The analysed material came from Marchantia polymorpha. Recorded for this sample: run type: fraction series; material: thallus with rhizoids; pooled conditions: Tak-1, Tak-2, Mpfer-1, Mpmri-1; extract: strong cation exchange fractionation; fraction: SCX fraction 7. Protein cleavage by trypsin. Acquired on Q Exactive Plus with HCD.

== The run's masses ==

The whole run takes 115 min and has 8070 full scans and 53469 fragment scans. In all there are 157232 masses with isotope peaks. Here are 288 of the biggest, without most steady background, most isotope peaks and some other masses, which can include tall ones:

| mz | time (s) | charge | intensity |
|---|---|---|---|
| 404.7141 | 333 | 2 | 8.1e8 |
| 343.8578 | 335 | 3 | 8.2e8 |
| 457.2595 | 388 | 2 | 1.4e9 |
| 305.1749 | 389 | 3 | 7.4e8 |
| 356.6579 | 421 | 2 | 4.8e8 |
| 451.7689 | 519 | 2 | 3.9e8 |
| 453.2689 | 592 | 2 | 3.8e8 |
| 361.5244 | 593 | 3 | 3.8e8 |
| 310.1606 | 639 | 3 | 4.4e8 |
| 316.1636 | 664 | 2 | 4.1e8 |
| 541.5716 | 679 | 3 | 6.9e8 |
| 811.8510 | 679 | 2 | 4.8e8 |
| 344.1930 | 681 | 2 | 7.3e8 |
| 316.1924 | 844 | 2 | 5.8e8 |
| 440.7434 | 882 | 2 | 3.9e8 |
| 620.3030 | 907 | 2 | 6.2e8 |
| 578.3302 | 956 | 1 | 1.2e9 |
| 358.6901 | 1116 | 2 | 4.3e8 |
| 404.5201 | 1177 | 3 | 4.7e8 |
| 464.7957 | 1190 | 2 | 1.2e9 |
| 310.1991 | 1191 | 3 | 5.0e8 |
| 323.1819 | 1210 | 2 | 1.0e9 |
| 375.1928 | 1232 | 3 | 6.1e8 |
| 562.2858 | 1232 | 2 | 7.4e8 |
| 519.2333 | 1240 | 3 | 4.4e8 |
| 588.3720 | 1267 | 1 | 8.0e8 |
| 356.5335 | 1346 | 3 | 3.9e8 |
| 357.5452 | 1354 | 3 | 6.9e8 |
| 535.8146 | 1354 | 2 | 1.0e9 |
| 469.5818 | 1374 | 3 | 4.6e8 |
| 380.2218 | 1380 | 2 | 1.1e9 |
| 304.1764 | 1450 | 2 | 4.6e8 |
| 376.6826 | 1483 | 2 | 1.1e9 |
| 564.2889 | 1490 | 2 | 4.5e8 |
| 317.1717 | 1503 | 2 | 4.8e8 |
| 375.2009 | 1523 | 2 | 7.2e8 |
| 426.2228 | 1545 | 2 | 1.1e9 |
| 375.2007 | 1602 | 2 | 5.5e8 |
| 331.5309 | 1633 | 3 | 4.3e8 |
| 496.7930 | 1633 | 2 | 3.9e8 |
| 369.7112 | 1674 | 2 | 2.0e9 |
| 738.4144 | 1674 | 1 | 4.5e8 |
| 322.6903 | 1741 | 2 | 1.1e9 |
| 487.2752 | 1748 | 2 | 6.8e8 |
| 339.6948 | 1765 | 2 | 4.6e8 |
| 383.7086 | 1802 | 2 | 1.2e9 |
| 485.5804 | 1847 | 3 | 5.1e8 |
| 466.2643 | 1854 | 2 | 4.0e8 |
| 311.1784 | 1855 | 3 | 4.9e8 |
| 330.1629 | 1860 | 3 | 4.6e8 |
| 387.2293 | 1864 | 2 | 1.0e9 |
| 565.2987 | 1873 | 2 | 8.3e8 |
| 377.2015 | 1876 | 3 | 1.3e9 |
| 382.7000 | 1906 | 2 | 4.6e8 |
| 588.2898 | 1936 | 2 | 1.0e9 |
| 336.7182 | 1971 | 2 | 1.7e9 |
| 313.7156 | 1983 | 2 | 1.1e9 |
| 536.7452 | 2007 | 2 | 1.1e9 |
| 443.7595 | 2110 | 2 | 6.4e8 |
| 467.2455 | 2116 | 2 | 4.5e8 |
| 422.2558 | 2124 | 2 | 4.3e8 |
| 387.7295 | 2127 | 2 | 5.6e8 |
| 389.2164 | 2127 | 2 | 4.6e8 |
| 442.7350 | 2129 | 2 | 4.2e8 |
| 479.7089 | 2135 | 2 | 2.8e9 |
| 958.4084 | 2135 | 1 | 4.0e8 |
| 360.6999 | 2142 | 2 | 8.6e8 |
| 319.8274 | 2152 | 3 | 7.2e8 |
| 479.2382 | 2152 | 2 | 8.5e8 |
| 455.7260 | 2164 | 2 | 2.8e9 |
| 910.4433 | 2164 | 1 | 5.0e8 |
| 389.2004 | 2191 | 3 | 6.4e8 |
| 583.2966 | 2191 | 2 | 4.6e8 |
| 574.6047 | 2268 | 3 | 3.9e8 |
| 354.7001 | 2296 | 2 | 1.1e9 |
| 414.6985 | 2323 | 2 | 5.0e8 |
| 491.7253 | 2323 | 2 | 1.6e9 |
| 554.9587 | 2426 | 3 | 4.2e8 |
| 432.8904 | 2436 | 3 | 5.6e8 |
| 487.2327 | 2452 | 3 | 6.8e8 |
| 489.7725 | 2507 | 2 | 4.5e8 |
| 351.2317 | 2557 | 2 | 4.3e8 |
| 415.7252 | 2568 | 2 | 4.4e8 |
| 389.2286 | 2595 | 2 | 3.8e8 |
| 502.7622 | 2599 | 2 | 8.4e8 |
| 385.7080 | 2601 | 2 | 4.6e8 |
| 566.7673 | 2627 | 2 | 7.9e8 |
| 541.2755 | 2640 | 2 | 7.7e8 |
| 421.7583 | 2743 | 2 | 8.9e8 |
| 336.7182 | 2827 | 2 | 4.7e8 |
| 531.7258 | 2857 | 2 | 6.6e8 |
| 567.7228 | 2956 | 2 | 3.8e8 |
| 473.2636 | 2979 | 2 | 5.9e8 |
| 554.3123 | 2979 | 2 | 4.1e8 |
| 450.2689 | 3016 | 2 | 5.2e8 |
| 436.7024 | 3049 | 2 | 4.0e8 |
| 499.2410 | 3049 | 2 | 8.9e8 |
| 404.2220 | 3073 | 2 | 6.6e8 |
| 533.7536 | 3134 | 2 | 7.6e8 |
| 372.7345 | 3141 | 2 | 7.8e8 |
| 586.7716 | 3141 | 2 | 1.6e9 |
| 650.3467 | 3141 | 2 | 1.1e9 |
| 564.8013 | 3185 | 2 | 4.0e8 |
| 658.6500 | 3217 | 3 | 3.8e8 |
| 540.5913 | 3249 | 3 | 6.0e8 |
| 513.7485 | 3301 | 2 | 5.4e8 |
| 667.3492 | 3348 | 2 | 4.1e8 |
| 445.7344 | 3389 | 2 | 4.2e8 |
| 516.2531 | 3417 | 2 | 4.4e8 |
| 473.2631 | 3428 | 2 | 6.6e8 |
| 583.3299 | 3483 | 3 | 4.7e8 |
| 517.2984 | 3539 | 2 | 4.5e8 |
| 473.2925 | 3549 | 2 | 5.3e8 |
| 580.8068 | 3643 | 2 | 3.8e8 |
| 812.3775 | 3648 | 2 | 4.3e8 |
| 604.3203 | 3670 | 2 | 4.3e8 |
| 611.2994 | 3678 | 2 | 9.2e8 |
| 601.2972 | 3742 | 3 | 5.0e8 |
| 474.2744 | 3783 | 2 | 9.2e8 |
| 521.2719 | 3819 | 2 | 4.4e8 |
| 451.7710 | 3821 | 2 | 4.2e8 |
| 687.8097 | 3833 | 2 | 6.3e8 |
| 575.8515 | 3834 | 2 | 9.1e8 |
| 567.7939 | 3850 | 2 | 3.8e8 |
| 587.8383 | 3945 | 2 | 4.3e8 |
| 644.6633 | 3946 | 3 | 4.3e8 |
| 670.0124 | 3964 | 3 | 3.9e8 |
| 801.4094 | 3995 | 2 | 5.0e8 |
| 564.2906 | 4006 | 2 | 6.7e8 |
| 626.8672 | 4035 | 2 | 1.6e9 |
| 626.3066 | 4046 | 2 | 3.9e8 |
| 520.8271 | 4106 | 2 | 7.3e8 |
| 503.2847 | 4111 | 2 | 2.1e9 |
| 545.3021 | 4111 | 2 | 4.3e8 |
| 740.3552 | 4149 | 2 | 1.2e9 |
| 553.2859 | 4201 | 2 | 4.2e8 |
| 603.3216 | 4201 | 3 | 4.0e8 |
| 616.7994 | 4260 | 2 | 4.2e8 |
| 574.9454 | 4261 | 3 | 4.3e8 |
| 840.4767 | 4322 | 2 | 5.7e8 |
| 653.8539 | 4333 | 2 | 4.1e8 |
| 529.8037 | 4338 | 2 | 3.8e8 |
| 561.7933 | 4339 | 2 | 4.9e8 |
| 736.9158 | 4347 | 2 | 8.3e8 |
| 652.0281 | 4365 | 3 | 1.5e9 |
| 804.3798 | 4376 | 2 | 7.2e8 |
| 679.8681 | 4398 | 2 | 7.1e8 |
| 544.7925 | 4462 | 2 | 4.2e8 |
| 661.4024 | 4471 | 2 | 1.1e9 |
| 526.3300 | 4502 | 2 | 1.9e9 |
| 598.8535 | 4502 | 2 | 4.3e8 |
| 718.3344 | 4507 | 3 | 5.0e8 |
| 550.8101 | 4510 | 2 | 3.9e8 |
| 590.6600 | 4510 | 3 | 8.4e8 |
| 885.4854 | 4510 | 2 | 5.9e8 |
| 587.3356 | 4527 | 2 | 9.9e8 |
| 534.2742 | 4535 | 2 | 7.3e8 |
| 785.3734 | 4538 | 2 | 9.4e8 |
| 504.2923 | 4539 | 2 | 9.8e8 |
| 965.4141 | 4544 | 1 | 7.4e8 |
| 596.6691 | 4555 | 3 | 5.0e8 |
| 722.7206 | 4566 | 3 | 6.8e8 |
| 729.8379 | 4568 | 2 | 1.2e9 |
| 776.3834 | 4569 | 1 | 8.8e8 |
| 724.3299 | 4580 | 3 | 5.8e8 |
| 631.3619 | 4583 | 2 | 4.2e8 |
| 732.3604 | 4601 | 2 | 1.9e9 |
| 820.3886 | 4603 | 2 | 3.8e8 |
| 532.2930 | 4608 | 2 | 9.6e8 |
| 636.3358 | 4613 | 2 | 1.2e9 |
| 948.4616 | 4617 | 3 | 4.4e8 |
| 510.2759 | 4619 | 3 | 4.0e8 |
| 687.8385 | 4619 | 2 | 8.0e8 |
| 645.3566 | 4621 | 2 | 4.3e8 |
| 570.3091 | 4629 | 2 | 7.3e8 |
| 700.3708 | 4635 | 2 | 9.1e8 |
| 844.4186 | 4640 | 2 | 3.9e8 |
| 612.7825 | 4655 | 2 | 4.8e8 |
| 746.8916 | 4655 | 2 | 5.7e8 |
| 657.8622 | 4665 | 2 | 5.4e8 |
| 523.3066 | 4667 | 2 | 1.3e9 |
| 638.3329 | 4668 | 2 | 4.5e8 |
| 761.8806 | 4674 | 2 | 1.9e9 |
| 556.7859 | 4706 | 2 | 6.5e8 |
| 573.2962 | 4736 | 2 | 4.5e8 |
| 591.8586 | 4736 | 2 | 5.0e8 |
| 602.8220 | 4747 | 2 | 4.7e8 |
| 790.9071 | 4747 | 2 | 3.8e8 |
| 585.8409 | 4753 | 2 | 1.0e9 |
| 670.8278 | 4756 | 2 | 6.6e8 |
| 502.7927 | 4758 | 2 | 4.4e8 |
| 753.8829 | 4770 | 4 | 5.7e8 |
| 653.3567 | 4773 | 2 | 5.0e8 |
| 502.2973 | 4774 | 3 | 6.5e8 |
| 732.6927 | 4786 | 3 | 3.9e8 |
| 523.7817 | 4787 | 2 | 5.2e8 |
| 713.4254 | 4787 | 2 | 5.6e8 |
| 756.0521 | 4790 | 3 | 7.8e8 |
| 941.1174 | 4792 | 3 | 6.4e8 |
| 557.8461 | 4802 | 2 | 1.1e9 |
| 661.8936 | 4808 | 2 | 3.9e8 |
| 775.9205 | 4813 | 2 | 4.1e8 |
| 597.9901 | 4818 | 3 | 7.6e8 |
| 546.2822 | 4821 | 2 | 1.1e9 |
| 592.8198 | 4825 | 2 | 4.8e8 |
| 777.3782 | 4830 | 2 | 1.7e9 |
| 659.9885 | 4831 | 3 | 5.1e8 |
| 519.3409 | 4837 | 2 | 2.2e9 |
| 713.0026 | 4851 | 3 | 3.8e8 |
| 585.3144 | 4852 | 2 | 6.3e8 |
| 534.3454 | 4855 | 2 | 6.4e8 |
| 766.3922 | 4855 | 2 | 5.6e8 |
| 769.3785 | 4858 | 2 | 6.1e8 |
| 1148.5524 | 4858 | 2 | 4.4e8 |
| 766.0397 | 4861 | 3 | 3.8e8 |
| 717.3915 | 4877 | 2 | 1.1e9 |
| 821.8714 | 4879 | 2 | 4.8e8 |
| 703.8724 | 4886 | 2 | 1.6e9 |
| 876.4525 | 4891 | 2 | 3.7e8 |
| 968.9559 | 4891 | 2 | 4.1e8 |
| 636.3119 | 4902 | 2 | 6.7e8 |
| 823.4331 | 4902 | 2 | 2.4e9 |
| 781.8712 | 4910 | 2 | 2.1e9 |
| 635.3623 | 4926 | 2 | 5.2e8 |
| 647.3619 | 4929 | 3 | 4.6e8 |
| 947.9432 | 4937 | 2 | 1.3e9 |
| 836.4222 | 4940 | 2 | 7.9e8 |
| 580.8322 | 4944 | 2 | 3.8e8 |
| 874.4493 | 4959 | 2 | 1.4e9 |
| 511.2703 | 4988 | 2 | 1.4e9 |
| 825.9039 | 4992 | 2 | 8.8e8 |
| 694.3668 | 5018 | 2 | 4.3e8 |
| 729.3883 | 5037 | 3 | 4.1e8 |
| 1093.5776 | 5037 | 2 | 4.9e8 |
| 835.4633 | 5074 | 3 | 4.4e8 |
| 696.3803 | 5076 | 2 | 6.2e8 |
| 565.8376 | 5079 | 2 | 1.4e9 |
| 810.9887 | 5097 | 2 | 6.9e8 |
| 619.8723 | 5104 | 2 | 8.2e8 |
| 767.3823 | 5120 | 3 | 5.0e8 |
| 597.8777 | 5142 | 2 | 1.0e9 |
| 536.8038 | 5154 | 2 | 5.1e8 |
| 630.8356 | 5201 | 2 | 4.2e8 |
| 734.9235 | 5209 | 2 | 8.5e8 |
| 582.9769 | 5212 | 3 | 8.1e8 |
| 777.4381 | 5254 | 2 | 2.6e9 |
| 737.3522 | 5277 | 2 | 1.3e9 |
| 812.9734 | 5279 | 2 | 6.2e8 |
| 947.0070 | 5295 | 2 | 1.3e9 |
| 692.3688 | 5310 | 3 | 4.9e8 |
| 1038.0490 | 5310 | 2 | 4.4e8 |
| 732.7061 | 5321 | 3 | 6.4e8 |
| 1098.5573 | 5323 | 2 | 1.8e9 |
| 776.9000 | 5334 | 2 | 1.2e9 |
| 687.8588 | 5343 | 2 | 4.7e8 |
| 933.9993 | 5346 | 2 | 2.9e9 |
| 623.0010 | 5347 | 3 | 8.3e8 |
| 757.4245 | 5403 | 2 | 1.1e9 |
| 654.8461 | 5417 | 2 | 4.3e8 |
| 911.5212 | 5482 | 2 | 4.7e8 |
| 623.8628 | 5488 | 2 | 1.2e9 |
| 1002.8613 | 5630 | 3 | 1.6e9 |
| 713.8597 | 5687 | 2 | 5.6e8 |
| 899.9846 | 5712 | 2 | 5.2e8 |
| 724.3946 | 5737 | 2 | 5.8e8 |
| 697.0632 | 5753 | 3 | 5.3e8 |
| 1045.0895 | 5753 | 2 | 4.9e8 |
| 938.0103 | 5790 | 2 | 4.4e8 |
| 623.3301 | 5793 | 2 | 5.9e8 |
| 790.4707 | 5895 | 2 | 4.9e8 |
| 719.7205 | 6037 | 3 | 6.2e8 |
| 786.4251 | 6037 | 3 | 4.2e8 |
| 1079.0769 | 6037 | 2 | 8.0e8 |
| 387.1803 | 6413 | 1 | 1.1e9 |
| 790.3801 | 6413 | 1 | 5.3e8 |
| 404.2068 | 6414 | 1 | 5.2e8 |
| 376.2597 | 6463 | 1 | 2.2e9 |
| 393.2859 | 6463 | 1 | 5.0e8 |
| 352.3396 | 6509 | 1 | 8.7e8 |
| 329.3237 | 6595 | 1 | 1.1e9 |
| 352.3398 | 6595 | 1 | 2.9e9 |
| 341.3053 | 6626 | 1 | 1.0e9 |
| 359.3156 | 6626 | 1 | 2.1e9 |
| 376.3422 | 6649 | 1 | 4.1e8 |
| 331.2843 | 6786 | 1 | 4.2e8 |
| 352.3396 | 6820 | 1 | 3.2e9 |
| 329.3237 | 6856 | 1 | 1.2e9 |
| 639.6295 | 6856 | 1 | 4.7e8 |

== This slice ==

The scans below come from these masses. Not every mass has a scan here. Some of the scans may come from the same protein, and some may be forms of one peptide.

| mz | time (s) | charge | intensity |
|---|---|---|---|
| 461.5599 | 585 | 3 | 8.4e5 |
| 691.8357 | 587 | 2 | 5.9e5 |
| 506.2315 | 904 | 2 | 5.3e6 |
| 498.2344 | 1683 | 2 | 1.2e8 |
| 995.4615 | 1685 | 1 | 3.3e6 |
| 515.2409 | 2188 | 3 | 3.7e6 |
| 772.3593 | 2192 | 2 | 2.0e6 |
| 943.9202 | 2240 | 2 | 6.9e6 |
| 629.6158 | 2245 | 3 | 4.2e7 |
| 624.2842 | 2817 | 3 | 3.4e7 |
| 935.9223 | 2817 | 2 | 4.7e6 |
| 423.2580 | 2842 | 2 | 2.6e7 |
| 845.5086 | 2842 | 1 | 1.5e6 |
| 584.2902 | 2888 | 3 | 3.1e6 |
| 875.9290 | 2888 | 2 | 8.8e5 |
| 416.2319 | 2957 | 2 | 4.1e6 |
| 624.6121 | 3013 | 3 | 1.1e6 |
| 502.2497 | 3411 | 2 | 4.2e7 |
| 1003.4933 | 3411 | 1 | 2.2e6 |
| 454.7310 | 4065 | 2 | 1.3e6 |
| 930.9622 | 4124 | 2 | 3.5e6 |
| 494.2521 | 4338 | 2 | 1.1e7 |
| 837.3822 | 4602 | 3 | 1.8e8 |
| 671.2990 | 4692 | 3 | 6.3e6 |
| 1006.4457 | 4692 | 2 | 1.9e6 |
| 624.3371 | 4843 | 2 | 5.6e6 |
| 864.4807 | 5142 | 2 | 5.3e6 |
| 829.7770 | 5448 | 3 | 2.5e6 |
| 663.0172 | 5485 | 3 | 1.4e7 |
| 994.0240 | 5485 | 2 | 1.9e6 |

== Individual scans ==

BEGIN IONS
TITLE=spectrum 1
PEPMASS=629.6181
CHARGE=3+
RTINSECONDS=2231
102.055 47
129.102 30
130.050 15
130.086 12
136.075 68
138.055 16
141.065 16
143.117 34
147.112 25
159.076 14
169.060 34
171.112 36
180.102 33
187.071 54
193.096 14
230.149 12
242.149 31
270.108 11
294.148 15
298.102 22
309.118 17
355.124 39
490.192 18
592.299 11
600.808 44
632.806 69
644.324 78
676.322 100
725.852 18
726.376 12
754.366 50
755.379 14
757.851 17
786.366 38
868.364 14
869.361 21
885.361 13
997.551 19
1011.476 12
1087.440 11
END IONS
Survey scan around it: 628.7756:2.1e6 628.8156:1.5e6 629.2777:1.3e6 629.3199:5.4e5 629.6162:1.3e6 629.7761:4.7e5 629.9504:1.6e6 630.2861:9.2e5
Best candidate: EGEGYSPRPGGSFNSAM[Oxidation]K
Conf.: probable
From: RRM domain-containing protein (AXG93_3102s1600, A0A176W9H5)
Matched peaks: 102.055: a1 | 129.102: y1-18 | 130.086: y1-17 | 136.075: imm Y | 147.112: y1 | 159.076: a2 | 169.060: b2-18 | 187.071: b2 | 230.149: y2-64 | 294.148: y2 | 298.102: b3-18 | 355.124: b4-18 | 600.808: y12-64^2 | 632.806: y12^2 | 644.324: y13-64^2 | 676.322: y13^2 | 725.852: y14-64^2 | 754.366: y15-64^2 | 757.851: y14^2 | 786.366: y15^2

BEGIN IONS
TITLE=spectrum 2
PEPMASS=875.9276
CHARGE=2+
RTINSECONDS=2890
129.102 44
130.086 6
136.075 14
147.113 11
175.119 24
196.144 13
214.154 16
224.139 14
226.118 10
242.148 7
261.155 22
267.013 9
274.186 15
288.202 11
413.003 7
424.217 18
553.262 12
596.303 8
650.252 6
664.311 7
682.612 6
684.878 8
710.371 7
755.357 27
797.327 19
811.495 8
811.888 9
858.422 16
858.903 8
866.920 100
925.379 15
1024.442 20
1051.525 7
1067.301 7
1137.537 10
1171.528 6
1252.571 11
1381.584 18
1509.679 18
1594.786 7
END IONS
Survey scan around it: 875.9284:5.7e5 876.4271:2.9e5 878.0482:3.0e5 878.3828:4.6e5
Best candidate: QLKEDLVQDEEYNK
Conf.: confident
From: ABC transporter domain-containing protein (AXG93_2619s1120, A0A176VL38)
Matched peaks: 129.102: y1-18 | 130.086: y1-17 | 136.075: imm Y | 147.113: y1 | 214.154: a2 | 224.139: b2-18 | 242.148: b2 | 261.155: y2 | 424.217: y3 | 553.262: y4 | 596.303: b5-18 | 664.311: b11^2 | 710.371: b6-17 | 755.357: y12^2 | 797.327: y6 | 811.888: y13^2 | 866.920: p-18^2 | 925.379: y7 | 1024.442: y8 | 1051.525: b9-18 | 1137.537: y9 | 1252.571: y10 | 1381.584: y11 | 1509.679: y12

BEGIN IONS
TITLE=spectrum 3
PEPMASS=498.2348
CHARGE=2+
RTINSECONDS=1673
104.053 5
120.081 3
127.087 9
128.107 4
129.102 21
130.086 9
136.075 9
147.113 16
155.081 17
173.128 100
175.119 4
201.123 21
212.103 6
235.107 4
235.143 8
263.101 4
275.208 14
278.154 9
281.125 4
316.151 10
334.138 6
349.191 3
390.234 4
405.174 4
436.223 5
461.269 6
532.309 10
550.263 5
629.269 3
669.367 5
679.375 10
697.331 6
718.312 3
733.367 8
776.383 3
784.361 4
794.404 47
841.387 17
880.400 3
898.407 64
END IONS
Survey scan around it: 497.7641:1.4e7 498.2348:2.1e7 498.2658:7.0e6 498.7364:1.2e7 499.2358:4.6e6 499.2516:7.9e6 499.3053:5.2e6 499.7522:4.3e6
Best candidate: PGGSFNSAMK
Conf.: confident
From: RRM domain-containing protein (AXG93_3102s1600, A0A176W9H5)
Matched peaks: 104.053: imm M | 120.081: imm F | 127.087: a2 | 129.102: y1-18 | 130.086: y1-17 | 147.113: y1 | 155.081: b2 | 212.103: b3 | 278.154: y2 | 281.125: b4-18 | 349.191: y3 | 436.223: y4 | 550.263: y5 | 629.269: b7-18 | 697.331: y6 | 718.312: b8 | 784.361: y7 | 841.387: y8 | 880.400: y9-18 | 898.407: y9

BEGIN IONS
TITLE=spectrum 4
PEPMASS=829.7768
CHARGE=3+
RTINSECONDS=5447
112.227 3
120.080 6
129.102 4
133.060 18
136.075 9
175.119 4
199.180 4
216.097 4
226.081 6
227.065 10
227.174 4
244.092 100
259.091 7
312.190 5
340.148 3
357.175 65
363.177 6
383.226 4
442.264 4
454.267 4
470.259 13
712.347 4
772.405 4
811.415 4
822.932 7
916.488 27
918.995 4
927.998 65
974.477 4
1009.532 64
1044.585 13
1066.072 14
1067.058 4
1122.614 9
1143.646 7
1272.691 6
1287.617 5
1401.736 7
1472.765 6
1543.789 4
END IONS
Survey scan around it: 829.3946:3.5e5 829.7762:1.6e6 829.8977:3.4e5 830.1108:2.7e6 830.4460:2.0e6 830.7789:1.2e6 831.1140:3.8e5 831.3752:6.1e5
Best candidate: DQLIYPLTAAEEVKPLTIEGMR
Conf.: confident
From: ABC transporter domain-containing protein (AXG93_2619s1120, A0A176VL38)
Matched peaks: 136.075: imm Y | 175.119: y1 | 199.180: internal LI-28 | 216.097: a2 | 226.081: b2-18 | 227.065: b2-17 | 227.174: internal LI | 244.092: b2 | 259.091: internal EE | 312.190: internal PLT | 340.148: b3-17 | 357.175: b3 | 363.177: y3 | 383.226: internal PLTA | 442.264: a4 | 454.267: internal EVKP | 470.259: b4 | 772.405: y14^2 | 822.932: y15^2 | 916.488: y8 | 918.995: y17-18^2 | 927.998: y17^2 | 1009.532: y18^2 | 1044.585: y9 | 1066.072: y19^2 | 1122.614: y20^2 | 1143.646: y10 | 1272.691: y11 | 1401.736: y12 | 1472.765: y13

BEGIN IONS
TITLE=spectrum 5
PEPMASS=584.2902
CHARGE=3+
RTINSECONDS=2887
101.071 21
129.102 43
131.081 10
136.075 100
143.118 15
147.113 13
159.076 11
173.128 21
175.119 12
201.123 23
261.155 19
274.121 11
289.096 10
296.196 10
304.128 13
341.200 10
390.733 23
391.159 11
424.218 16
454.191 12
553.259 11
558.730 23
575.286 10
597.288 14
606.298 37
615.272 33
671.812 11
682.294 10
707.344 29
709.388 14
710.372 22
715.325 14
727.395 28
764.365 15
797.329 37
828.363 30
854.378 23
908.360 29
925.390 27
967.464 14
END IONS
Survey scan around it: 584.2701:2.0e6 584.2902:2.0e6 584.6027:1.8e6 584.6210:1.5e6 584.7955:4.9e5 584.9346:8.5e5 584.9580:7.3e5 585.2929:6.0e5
Same neutral mass as scan 2, at another charge and at about the same time. Shared peaks include that scan's y1, y2, y3, y4, y6 and y7.
Best candidate: QLKEDLVQDEEYNK
Conf.: confident
From: ABC transporter domain-containing protein (AXG93_2619s1120, A0A176VL38)
Matched peaks: 101.071: a1 | 129.102: y1-18 | 131.081: y2^2 | 136.075: imm Y | 147.113: y1 | 261.155: y2 | 424.218: y3 | 454.191: y7-18^2 | 553.259: y4 | 597.288: b5-17 | 709.388: b6-18 | 710.372: b6-17 | 727.395: b6 | 797.329: y6 | 908.360: y7-17 | 925.390: y7

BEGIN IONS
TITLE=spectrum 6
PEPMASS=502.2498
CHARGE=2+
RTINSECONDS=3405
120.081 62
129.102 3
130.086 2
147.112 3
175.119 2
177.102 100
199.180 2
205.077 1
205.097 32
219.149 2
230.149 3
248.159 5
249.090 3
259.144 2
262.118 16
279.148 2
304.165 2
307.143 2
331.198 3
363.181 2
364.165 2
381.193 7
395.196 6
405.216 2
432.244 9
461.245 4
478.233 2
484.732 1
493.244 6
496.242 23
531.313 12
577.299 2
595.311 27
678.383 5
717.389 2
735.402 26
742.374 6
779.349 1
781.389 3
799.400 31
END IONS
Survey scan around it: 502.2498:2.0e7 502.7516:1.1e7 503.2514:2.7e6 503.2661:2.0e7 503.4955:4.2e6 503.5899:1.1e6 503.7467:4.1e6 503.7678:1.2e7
Best candidate: GFGFVTM[Oxidation]TK
Conf.: confident
From: RRM domain-containing protein (AXG93_3102s1600, A0A176W9H5)
Matched peaks: 120.081: imm F | 129.102: y1-18 | 130.086: y1-17 | 147.112: y1 | 177.102: a2 | 205.097: b2 | 230.149: y2-18 | 248.159: y2 | 249.090: internal TM[Oxidation] | 262.118: b3 | 304.165: internal GFV | 331.198: y3-64 | 363.181: y6-17^2 | 395.196: y3 | 432.244: y4-64 | 478.233: y4-18 | 493.244: p-18^2 | 496.242: y4 | 531.313: y5-64 | 577.299: y5-18 | 595.311: y5 | 678.383: y6-64 | 735.402: y7-64 | 742.374: y6 | 781.389: y7-18 | 799.400: y7

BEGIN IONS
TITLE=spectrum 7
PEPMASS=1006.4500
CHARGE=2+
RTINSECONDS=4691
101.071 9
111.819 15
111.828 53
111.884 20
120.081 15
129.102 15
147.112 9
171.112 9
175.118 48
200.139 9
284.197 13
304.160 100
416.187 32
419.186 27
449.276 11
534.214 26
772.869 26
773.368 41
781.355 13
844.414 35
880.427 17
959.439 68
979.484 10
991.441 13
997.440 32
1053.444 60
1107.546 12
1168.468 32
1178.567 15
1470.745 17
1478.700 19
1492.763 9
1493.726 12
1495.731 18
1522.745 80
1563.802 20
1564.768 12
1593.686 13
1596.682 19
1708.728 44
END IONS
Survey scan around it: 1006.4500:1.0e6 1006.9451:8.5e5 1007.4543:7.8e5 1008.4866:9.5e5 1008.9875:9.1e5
Best candidate: SRGDSILDDGSLFDDDER
Conf.: probable
From: t-SNARE coiled-coil homology domain-containing protein (Mp_7g06700, A0AAF6BWV0)
Matched peaks: 120.081: imm F | 175.118: y1 | 304.160: y2 | 416.187: b4 | 419.186: y3 | 534.214: y4 | 844.414: b8 | 959.439: b9 | 997.440: p-18^2 | 1053.444: y9 | 1168.468: y10 | 1593.686: b15 | 1708.728: b16

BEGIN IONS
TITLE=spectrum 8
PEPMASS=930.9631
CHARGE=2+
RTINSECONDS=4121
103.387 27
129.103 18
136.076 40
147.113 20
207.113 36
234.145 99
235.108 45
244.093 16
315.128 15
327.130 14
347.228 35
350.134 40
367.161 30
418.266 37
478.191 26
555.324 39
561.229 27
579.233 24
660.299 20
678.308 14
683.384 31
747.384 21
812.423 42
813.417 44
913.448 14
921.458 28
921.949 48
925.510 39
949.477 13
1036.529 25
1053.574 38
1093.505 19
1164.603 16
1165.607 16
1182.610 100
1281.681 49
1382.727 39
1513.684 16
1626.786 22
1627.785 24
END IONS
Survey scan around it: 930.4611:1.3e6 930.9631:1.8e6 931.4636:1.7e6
Best candidate: YADQTVEQLEQHAISK picked at isotope +1
Conf.: confident
From: t-SNARE coiled-coil homology domain-containing protein (Mp_7g06700, A0AAF6BWV0)
Matched peaks: 129.103: y1-18 | 136.076: imm Y | 147.113: y1 | 207.113: a2 | 234.145: y2 | 235.108: b2 | 244.093: internal DQ | 315.128: internal ADQ | 347.228: y3 | 350.134: b3 | 418.266: y4 | 478.191: b4 | 555.324: y5 | 561.229: b5-18 | 660.299: b6-18 | 678.308: b6 | 683.384: y6 | 747.384: y13-17^2 | 812.423: y7 | 813.417: y14^2 | 921.458: p-18^2 | 921.949: p-17^2 | 925.510: y8 | 1053.574: y9 | 1164.603: y10-18 | 1165.607: y10-18 13C | 1182.610: y10 | 1281.681: y11 | 1382.727: y12 | 1513.684: b13 | 1626.786: b14 | 1627.785: b14 13C

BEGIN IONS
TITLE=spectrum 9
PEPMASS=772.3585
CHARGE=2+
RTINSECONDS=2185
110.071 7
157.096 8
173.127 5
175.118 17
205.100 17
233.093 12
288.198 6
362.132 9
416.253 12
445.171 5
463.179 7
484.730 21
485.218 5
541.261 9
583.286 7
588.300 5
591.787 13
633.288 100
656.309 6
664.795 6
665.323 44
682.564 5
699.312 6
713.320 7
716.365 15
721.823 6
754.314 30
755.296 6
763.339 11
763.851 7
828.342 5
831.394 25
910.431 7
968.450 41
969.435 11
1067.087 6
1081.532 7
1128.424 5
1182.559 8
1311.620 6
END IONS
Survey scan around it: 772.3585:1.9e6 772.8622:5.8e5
Best candidate: TMETLHDQGDQIR
Conf.: confident
From: t-SNARE coiled-coil homology domain-containing protein (Mp_7g06700, A0AAF6BWV0)
Matched peaks: 110.071: imm H | 175.118: y1 | 205.100: a2 | 233.093: b2 | 288.198: y2 | 362.132: b3 | 416.253: y3 | 445.171: b4-18 | 463.179: b4 | 484.730: y8^2 | 541.261: y9^2 | 583.286: y10-17^2 | 588.300: y5 | 591.787: y10^2 | 656.309: y11^2 | 713.320: b6 | 716.365: y6 | 721.823: y12^2 | 763.339: p-18^2 | 763.851: p-17^2 | 828.342: b7 | 831.394: y7 | 968.450: y8 | 1081.532: y9 | 1182.559: y10 | 1311.620: y11

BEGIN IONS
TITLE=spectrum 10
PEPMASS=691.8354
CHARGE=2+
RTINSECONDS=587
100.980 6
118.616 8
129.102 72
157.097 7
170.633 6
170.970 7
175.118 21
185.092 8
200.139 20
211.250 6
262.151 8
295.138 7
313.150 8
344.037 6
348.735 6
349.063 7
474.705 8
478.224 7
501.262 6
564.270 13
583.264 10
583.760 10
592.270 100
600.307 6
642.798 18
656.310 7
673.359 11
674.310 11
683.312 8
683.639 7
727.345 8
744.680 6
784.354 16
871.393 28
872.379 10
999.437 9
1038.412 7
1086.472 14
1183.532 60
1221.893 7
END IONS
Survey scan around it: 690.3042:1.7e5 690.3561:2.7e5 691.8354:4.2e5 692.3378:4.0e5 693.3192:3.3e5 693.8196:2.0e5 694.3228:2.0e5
Best candidate: AKPSQSGYSSASGR
Conf.: confident
From: t-SNARE coiled-coil homology domain-containing protein (Mp_7g06700, A0AAF6BWV0)
Matched peaks: 157.097: internal PS-28 | 175.118: y1 | 185.092: internal PS | 200.139: b2 | 295.138: internal PSQ-18 | 313.150: internal PSQ | 564.270: y6 | 583.264: y12-18^2 | 583.760: y12-17^2 | 592.270: y12^2 | 656.310: y13^2 | 683.312: p-17^2 | 727.345: y7 | 784.354: y8 | 871.393: y9 | 999.437: y10 | 1086.472: y11 | 1183.532: y12

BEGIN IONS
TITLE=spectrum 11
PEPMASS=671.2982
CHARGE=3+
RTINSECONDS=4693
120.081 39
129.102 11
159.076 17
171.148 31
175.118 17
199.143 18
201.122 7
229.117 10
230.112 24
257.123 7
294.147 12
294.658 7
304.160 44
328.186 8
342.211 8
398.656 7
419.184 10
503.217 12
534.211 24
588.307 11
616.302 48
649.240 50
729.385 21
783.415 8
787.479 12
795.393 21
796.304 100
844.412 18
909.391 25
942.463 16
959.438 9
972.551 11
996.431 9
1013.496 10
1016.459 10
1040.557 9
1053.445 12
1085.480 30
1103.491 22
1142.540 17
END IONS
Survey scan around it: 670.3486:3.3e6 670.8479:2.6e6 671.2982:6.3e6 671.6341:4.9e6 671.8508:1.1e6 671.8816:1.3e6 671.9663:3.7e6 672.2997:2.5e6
Same neutral mass as scan 7, in a different charge state and at about the same time. Recurring here: scan 7's b8, b9, y1, y2, y3, y4 and y9.
Best candidate: SRGDSILDDGSLFDDDER
Conf.: confident
From: t-SNARE coiled-coil homology domain-containing protein (Mp_7g06700, A0AAF6BWV0)
Matched peaks: 120.081: imm F | 175.118: y1 | 201.122: internal SI | 229.117: internal LD | 304.160: y2 | 398.656: y6^2 | 419.184: y3 | 503.217: b5 | 534.211: y4 | 588.307: a6 | 616.302: b6 | 649.240: y5 | 729.385: b7 | 796.304: y6 | 844.412: b8 | 909.391: y7 | 959.438: b9 | 996.431: y8 | 1016.459: b10 | 1053.445: y9 | 1085.480: b11-18 | 1103.491: b11
Apparently also in the isolation window: VVEAFGYLETGR, 2+, precursor 670.85. Ions: 199.143: b2 | 328.186: b3 | 795.393: y7 | 942.463: y8 | 1013.496: y9 | 1142.540: y10

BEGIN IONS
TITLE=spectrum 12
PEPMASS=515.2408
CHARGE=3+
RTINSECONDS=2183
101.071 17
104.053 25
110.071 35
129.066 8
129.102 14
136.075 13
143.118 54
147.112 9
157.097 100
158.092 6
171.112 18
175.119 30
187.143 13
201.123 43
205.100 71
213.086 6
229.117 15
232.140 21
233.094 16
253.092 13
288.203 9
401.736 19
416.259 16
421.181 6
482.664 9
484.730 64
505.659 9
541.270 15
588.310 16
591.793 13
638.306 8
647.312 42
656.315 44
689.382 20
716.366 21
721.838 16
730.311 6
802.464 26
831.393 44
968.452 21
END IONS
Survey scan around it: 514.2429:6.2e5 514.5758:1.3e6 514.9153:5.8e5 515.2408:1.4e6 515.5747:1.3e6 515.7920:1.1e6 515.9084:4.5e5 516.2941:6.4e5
The same neutral mass as scan 9, at another charge and at about the same time. Shared peaks include scan 9's y6, y7, y8, y8^2, y9^2, y10^2, y11^2 and y12^2.
Best candidate: TMETLHDQGDQIR
Conf.: probable
From: t-SNARE coiled-coil homology domain-containing protein (Mp_7g06700, A0AAF6BWV0)
Matched peaks: 101.071: imm Q | 104.053: imm M | 110.071: imm H | 158.092: y1-17 | 175.119: y1 | 205.100: a2 | 233.094: b2 | 253.092: internal HD | 288.203: y2 | 416.259: y3 | 484.730: y8^2 | 541.270: y9^2 | 588.310: y5 | 591.793: y10^2 | 647.312: y11-18^2 | 656.315: y11^2 | 716.366: y6 | 721.838: y12^2 | 831.393: y7 | 968.452: y8

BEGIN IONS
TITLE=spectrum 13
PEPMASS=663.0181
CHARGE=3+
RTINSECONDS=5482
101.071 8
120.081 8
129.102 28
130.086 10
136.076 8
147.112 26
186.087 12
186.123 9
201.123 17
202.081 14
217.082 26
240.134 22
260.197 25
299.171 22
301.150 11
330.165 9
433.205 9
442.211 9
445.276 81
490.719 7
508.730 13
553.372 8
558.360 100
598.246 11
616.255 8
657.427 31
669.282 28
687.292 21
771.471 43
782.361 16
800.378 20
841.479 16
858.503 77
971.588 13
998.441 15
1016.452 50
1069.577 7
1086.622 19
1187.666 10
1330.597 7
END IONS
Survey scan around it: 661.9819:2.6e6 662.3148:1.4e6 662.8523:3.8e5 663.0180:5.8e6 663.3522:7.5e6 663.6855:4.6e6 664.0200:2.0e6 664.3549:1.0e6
Best candidate: EKQDDALTDLSNVLGQLK
Conf.: confident
From: t-SNARE coiled-coil homology domain-containing protein (Mp_7g06700, A0AAF6BWV0)
Matched peaks: 101.071: imm Q | 129.102: y1-18 | 130.086: y1-17 | 147.112: y1 | 186.087: internal GQ | 201.123: internal LS | 202.081: internal SN | 217.082: internal TD | 240.134: b2-18 | 260.197: y2 | 299.171: internal LGQ | 301.150: internal SNV | 330.165: internal LTD | 442.211: b8-18^2 | 445.276: y4 | 508.730: b9^2 | 558.360: y5 | 598.246: b5-18 | 616.255: b5 | 657.427: y6 | 669.282: b6-18 | 687.292: b6 | 771.471: y7 | 782.361: b7-18 | 800.378: b7 | 841.479: y8-17 | 858.503: y8 | 971.588: y9 | 998.441: b9-18 | 1016.452: b9 | 1086.622: y10 | 1187.666: y11

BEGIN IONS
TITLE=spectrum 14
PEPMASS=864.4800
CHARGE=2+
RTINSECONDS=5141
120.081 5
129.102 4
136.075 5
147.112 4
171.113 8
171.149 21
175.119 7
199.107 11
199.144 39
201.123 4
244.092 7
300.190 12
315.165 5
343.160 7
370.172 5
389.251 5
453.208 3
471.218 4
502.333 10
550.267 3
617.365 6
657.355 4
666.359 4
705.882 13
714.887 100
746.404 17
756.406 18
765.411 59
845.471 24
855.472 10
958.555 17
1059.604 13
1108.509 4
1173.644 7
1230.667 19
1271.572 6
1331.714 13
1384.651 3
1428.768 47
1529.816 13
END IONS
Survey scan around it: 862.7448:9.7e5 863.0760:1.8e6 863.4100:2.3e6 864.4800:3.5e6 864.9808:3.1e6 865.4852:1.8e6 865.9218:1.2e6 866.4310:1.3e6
Best candidate: VVTPTGNTLVEDLTLR
Conf.: confident
From: ABC transporter domain-containing protein (AXG93_2619s1120, A0A176VL38)
Matched peaks: 171.113: internal TP-28 | 171.149: a2 | 175.119: y1 | 199.107: internal TP | 199.144: b2 | 201.123: internal VT | 300.190: b3 | 370.172: internal PTGN | 389.251: y3 | 471.218: internal PTGNT | 502.333: y4 | 617.365: y5 | 657.355: y12-18^2 | 666.359: y12^2 | 705.882: y13-18^2 | 714.887: y13^2 | 746.404: y6 | 756.406: y14-18^2 | 765.411: y14^2 | 845.471: y7 | 855.472: p-18^2 | 958.555: y8 | 1059.604: y9 | 1173.644: y10 | 1230.667: y11 | 1331.714: y12 | 1428.768: y13 | 1529.816: y14
Apparently also in the isolation window: GADVIYSDVWASMGQK, 2+, precursor 863.91. Ions: 147.112: y1 | 244.092: b3 | 343.160: b4 | 550.267: y5 | 1108.509: y10 | 1271.572: y11 | 1384.651: y12

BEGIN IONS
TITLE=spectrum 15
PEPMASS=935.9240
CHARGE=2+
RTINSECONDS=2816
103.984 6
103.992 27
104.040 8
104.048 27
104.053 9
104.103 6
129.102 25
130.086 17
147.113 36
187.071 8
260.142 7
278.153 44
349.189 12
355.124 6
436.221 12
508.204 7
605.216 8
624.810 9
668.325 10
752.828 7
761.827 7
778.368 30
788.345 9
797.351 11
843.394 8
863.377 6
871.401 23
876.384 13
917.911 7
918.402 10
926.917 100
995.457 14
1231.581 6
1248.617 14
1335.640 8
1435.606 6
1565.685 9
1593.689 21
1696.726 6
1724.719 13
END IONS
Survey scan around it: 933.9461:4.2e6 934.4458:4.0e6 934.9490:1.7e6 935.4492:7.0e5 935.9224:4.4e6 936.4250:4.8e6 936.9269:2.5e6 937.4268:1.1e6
Compared with scan 1, the neutral mass is about 16.00 Da lighter. Shared peaks include scan 1's b2 and y1. Moved by the same mass, divided by the ion's charge: that scan's y2 to 278.153, y12^2 to 624.810, y13^2 to 668.325, y15^2 to 778.368.
Best candidate: EGEGYSPRPGGSFNSAMK
Conf.: confident
From: RRM domain-containing protein (AXG93_3102s1600, A0A176W9H5)
Matched peaks: 104.053: imm M | 129.102: y1-18 | 130.086: y1-17 | 147.113: y1 | 187.071: b2 | 260.142: y2-18 | 278.153: y2 | 349.189: y3 | 355.124: b4-18 | 436.221: y4 | 605.216: b6-18 | 624.810: y12^2 | 668.325: y13^2 | 752.828: b15-18^2 | 761.827: b15^2 | 778.368: y15^2 | 788.345: b16-18^2 | 797.351: b16^2 | 871.401: y17^2 | 876.384: b8 | 926.917: p-18^2 | 995.457: y10 | 1231.581: y12-17 | 1248.617: y12 | 1335.640: y13 | 1435.606: b14 | 1565.685: a16 | 1593.689: b16 | 1696.726: a17 | 1724.719: b17

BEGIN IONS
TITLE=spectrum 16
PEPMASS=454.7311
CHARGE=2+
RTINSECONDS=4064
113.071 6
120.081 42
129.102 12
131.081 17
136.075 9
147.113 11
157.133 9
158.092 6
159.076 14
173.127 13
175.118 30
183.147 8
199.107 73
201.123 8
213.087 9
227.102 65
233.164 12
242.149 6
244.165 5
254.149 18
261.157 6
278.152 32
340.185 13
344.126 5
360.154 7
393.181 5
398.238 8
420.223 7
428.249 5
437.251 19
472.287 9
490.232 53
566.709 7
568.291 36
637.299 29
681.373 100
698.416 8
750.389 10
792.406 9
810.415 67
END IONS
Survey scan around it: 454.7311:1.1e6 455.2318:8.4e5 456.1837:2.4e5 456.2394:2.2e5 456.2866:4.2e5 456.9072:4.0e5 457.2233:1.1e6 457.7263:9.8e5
Best candidate: ASLFPDMK
Conf.: confident
From: RanBD1 domain-containing protein (AXG93_2175s1310, A0A176W639)
Matched peaks: 120.081: imm F | 129.102: y1-18 | 131.081: a2 | 147.113: y1 | 159.076: b2 | 244.165: a3 | 254.149: b3-18 | 278.152: y2 | 344.126: internal PDM | 360.154: internal FPD | 393.181: y3 | 490.232: y4 | 637.299: y5 | 750.389: y6

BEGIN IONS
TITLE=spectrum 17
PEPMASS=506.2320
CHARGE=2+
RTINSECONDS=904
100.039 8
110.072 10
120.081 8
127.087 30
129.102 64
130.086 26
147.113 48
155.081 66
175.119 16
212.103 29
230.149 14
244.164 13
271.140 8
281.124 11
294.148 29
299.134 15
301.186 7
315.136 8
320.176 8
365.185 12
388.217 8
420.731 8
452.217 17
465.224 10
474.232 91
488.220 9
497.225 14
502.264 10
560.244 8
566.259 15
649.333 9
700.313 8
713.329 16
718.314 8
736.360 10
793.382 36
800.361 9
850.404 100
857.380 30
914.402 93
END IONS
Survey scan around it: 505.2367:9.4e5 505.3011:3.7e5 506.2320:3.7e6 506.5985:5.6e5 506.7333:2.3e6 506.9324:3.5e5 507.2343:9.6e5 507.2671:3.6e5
Against scan 3, this peptide measures about 15.99 Da heavier. The peaks in common include scan 3's b2, b3, b8 and y1. Shifted by that mass: that scan's y2 to 294.148, y3 to 365.185, y4 to 452.217, y5 to 566.259, y6 to 713.329.
Best candidate: PGGSFNSAM[Oxidation]K
Conf.: confident
From: RRM domain-containing protein (AXG93_3102s1600, A0A176W9H5)
Matched peaks: 120.081: imm F | 127.087: a2 | 129.102: y1-18 | 130.086: y1-17 | 147.113: y1 | 155.081: b2 | 212.103: b3 | 230.149: y2-64 | 271.140: a4 | 281.124: b4-18 | 294.148: y2 | 299.134: b4 | 301.186: y3-64 | 365.185: y3 | 388.217: y4-64 | 452.217: y4 | 474.232: p-64^2 | 497.225: p-18^2 | 502.264: y5-64 | 560.244: b6 | 566.259: y5 | 649.333: y6-64 | 713.329: y6 | 718.314: b8 | 736.360: y7-64 | 793.382: y8-64 | 800.361: y7 | 850.404: y9-64 | 857.380: y8 | 914.402: y9

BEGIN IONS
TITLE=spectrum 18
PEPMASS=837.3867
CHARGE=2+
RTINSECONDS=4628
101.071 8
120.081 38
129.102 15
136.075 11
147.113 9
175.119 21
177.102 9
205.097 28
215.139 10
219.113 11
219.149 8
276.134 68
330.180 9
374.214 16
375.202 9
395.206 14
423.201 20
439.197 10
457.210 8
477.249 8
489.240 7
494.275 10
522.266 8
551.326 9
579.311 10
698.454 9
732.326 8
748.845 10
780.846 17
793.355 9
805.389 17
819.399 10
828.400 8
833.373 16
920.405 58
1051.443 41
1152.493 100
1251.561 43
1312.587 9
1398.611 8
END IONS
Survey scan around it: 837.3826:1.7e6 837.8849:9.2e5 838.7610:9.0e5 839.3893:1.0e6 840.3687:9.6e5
Best candidate: GFAFVTMSTNEDAQR
Conf.: confident
From: RRM domain-containing protein (AXG93_3102s1600, A0A176W9H5)
Matched peaks: 101.071: imm Q | 120.081: imm F | 175.119: y1 | 177.102: a2 | 205.097: b2 | 219.113: internal FA | 276.134: b3 | 374.214: y3 | 395.206: a4 | 423.201: b4 | 489.240: y4 | 494.275: a5 | 522.266: b5 | 732.326: y6 | 833.373: y7 | 920.405: y8 | 1051.443: y9 | 1152.493: y10 | 1251.561: y11

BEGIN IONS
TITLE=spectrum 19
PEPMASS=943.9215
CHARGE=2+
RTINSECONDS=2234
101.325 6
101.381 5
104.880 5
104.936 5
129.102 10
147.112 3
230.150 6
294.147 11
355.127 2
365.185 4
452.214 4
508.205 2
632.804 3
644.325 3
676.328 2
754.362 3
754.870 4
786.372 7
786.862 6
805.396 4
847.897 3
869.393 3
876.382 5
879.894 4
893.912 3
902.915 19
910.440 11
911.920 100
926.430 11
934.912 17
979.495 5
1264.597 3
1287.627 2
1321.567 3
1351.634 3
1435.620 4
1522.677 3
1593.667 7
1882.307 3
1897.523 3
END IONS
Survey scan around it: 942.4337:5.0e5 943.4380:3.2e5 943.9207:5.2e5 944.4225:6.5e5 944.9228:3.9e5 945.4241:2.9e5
Same neutral mass as scan 1, at another charge and at about the same time. Shared peaks include that scan's y1, y2, y12^2, y13^2 and y15^2.
Best candidate: EGEGYSPRPGGSFNSAM[Oxidation]K
Conf.: confident
From: RRM domain-containing protein (AXG93_3102s1600, A0A176W9H5)
Matched peaks: 129.102: y1-18 | 147.112: y1 | 230.150: y2-64 | 294.147: y2 | 355.127: b4-18 | 365.185: y3 | 452.214: y4 | 632.804: y12^2 | 644.325: y13-64^2 | 676.328: y13^2 | 754.362: y15-64^2 | 754.870: y15-64^2 13C | 786.372: y15^2 | 876.382: b8 | 911.920: p-64^2 | 934.912: p-18^2 | 1264.597: y12 | 1321.567: b13 | 1351.634: y13 | 1435.620: b14 | 1522.677: b15 | 1593.667: b16

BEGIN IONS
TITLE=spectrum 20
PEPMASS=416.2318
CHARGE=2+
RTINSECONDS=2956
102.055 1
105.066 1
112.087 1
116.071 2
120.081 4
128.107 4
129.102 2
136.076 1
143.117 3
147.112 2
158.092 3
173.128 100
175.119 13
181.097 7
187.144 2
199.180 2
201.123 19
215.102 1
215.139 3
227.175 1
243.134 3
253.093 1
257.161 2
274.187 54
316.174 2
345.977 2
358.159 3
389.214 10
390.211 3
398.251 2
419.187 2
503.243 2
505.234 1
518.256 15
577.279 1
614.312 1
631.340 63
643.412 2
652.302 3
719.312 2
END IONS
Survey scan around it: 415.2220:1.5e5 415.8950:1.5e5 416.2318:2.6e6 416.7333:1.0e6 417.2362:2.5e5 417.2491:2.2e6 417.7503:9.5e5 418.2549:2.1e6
Best candidate: SILEDVR
Conf.: confident
From: ABC transporter domain-containing protein (AXG93_2619s1120, A0A176VL38)
Matched peaks: 102.055: imm E | 112.087: imm R-17 | 158.092: y1-17 | 173.128: a2 | 175.119: y1 | 199.180: internal IL-28 | 201.123: b2 | 215.102: internal DV | 215.139: internal LE-28 | 227.175: internal IL | 243.134: internal LE | 257.161: y2-17 | 274.187: y2 | 316.174: y5^2 | 358.159: internal LED | 389.214: y3 | 518.256: y4 | 614.312: y5-17 | 631.340: y5

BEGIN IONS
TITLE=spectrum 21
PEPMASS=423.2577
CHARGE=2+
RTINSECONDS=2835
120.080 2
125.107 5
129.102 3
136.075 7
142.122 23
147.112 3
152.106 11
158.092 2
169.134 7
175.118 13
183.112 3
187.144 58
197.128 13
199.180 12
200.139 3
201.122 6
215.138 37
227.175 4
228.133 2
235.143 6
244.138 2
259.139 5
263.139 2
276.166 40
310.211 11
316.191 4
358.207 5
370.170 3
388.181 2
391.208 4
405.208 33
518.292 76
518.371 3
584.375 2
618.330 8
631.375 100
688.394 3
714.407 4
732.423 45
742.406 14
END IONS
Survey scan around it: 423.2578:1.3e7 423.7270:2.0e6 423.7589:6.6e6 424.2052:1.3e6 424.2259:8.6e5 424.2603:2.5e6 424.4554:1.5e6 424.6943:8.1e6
Best candidate: LTIIETR
Conf.: confident
From: Aspergillus nuclease S1 (Mp_4g07150, A0AAF6B7B6)
Matched peaks: 158.092: y1-17 | 175.118: y1 | 187.144: a2 | 197.128: b2-18 | 199.180: internal II-28 | 215.138: b2 | 227.175: internal II | 259.139: y2-17 | 276.166: y2 | 310.211: b3-18 | 316.191: y5^2 | 388.181: y3-17 | 405.208: y3 | 518.292: y4 | 631.375: y5 | 714.407: y6-18 | 732.423: y6

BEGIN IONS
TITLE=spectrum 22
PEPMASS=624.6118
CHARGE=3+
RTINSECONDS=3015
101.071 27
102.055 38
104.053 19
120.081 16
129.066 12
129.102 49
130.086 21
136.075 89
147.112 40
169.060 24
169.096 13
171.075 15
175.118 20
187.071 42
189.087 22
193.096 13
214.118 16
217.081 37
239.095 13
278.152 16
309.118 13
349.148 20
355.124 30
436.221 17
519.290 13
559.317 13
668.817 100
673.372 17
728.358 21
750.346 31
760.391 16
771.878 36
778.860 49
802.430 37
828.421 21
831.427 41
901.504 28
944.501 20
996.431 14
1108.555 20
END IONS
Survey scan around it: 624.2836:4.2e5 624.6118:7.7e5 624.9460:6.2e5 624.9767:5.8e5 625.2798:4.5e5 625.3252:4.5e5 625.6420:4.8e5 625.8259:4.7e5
Relative to scan 15, this peptide measures about 0.98 Da heavier. Shared peaks include scan 15's b2, y1, y2 and y4. Moved by the same mass, divided by the ion's charge: scan 15's y13^2 to 668.817, y15^2 to 778.860.
Best candidate: EGEGYSPRPGGSFN[Deamidated]SAMK
Conf.: probable
From: RRM domain-containing protein (AXG93_3102s1600, A0A176W9H5)
Matched peaks: 102.055: a1 | 104.053: imm M | 120.081: imm F | 129.102: y1-18 | 130.086: y1-17 | 136.075: imm Y | 147.112: y1 | 169.060: b2-18 | 187.071: b2 | 278.152: y2 | 349.148: internal GGSF | 355.124: b4-18 | 436.221: y4 | 668.817: y13^2 | 750.346: y14^2 | 778.860: y15^2

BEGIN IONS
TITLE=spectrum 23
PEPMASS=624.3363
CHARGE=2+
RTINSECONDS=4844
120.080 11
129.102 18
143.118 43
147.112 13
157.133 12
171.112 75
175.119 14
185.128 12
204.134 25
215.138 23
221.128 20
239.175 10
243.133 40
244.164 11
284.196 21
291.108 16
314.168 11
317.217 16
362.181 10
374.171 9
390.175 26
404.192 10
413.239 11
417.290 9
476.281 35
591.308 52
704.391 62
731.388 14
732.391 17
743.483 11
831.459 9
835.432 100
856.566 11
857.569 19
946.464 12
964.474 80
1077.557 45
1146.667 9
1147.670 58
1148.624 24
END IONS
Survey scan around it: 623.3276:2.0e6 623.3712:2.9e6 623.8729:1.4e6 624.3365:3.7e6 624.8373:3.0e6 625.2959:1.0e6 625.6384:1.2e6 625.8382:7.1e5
Best candidate: VALEMLDSTLR
Conf.: confident
From: ABC transporter domain-containing protein (AXG93_2619s1120, A0A176VL38)
Matched peaks: 143.118: a2 | 157.133: internal AL-28 | 171.112: b2 | 175.119: y1 | 185.128: internal AL | 215.138: internal TL | 243.133: internal LE | 284.196: b3 | 314.168: internal ALE | 374.171: internal LEM | 413.239: b4 | 476.281: y4 | 591.308: y5 | 704.391: y6 | 835.432: y7 | 946.464: y8-18 | 964.474: y8 | 1077.557: y9

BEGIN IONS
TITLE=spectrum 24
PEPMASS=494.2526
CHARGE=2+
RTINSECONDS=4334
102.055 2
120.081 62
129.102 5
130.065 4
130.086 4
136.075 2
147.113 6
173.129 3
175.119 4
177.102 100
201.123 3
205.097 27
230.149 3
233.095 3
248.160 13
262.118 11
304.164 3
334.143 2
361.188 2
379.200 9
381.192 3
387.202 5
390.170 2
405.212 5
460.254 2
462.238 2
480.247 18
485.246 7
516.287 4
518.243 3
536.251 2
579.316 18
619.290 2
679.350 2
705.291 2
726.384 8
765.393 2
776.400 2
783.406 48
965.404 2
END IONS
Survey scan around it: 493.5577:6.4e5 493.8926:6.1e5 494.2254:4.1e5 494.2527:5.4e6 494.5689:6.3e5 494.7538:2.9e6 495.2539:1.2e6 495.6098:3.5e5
Compared with scan 6, the neutral mass is about 15.99 Da lighter. Recurring here: that scan's b2, b3, y1 and y2. Shifted by that mass: that scan's y3 to 379.200, y4 to 480.247, y5 to 579.316, y6 to 726.384, y7 to 783.406.
Best candidate: GFGFVTMTK
Conf.: confident
From: RRM domain-containing protein (AXG93_3102s1600, A0A176W9H5)
Matched peaks: 120.081: imm F | 129.102: y1-18 | 130.086: y1-17 | 147.113: y1 | 173.129: internal VT-28 | 177.102: a2 | 201.123: internal VT | 205.097: b2 | 230.149: y2-18 | 233.095: internal TM | 248.160: y2 | 262.118: b3 | 304.164: internal GFV | 334.143: internal TMT | 361.188: y3-18 | 379.200: y3 | 405.212: internal GFVT | 462.238: y4-18 | 480.247: y4 | 485.246: p-18^2 | 579.316: y5 | 726.384: y6 | 765.393: y7-18 | 783.406: y7

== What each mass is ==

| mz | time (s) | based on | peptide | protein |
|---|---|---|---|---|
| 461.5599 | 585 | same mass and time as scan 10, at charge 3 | AKPSQSGYSSASGR | t-SNARE coiled-coil homology domain-containing protein (A0AAF6BWV0) |
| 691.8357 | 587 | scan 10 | AKPSQSGYSSASGR | t-SNARE coiled-coil homology domain-containing protein (A0AAF6BWV0) |
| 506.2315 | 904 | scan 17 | PGGSFNSAM[Oxidation]K | RRM domain-containing protein (A0A176W9H5) |
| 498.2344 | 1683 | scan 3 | PGGSFNSAMK | RRM domain-containing protein (A0A176W9H5) |
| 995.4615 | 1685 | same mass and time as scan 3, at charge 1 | PGGSFNSAMK | RRM domain-containing protein (A0A176W9H5) |
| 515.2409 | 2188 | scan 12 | TMETLHDQGDQIR | t-SNARE coiled-coil homology domain-containing protein (A0AAF6BWV0) |
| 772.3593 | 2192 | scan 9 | TMETLHDQGDQIR | t-SNARE coiled-coil homology domain-containing protein (A0AAF6BWV0) |
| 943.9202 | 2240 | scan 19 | EGEGYSPRPGGSFNSAM[Oxidation]K | RRM domain-containing protein (A0A176W9H5) |
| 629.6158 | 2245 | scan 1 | EGEGYSPRPGGSFNSAM[Oxidation]K | RRM domain-containing protein (A0A176W9H5) |
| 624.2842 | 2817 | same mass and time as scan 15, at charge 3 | EGEGYSPRPGGSFNSAMK | RRM domain-containing protein (A0A176W9H5) |
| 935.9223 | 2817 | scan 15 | EGEGYSPRPGGSFNSAMK | RRM domain-containing protein (A0A176W9H5) |
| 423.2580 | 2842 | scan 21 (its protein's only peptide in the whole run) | LTIIETR | Aspergillus nuclease S1 (A0AAF6B7B6) (rests on one peptide) |
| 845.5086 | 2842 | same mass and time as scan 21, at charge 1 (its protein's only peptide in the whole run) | LTIIETR | Aspergillus nuclease S1 (A0AAF6B7B6) (rests on one peptide) |
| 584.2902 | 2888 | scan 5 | QLKEDLVQDEEYNK | ABC transporter domain-containing protein (A0A176VL38) |
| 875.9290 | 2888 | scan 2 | QLKEDLVQDEEYNK | ABC transporter domain-containing protein (A0A176VL38) |
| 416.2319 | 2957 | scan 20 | SILEDVR | ABC transporter domain-containing protein (A0A176VL38) |
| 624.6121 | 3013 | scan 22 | EGEGYSPRPGGSFN[Deamidated]SAMK | RRM domain-containing protein (A0A176W9H5) |
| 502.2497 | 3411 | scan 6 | GFGFVTM[Oxidation]TK | RRM domain-containing protein (A0A176W9H5) |
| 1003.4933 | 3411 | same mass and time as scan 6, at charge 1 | GFGFVTM[Oxidation]TK | RRM domain-containing protein (A0A176W9H5) |
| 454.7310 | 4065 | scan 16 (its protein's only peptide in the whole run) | ASLFPDMK | RanBD1 domain-containing protein (A0A176W639) (rests on one peptide) |
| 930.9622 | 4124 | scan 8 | YADQTVEQLEQHAISK picked at isotope +1 | t-SNARE coiled-coil homology domain-containing protein (A0AAF6BWV0) |
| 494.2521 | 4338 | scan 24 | GFGFVTMTK | RRM domain-containing protein (A0A176W9H5) |
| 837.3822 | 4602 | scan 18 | GFAFVTMSTNEDAQR | RRM domain-containing protein (A0A176W9H5) |
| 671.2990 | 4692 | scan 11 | SRGDSILDDGSLFDDDER | t-SNARE coiled-coil homology domain-containing protein (A0AAF6BWV0) |
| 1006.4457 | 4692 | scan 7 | SRGDSILDDGSLFDDDER | t-SNARE coiled-coil homology domain-containing protein (A0AAF6BWV0) |
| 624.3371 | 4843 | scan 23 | VALEMLDSTLR | ABC transporter domain-containing protein (A0A176VL38) |
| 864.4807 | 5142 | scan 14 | VVTPTGNTLVEDLTLR | ABC transporter domain-containing protein (A0A176VL38) |
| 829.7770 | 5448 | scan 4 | DQLIYPLTAAEEVKPLTIEGMR | ABC transporter domain-containing protein (A0A176VL38) |
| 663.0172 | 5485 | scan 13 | EKQDDALTDLSNVLGQLK | t-SNARE coiled-coil homology domain-containing protein (A0AAF6BWV0) |
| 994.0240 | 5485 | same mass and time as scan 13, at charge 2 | EKQDDALTDLSNVLGQLK | t-SNARE coiled-coil homology domain-containing protein (A0AAF6BWV0) |

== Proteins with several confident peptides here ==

- Scans 1, 3, 6, 15, 17, 18, 19, 22 and 24: 4 peptides of RRM domain-containing protein (AXG93_3102s1600, A0A176W9H5). These scans cover residues 138-152, 196-213 and 254-262 of its 302 residues.
- Scans 2, 4, 5, 14, 20 and 23: 5 peptides of ABC transporter domain-containing protein (AXG93_2619s1120, A0A176VL38). These scans cover residues 524-539, 603-624, 1299-1312 and 1321-1338 of its 1574 residues.
- Scans 7, 8, 9, 10, 11, 12 and 13: 5 peptides of t-SNARE coiled-coil homology domain-containing protein (Mp_7g06700, A0AAF6BWV0). These scans cover residues 101-114, 132-149, 248-263, 288-300 and 394-411 of its 455 residues.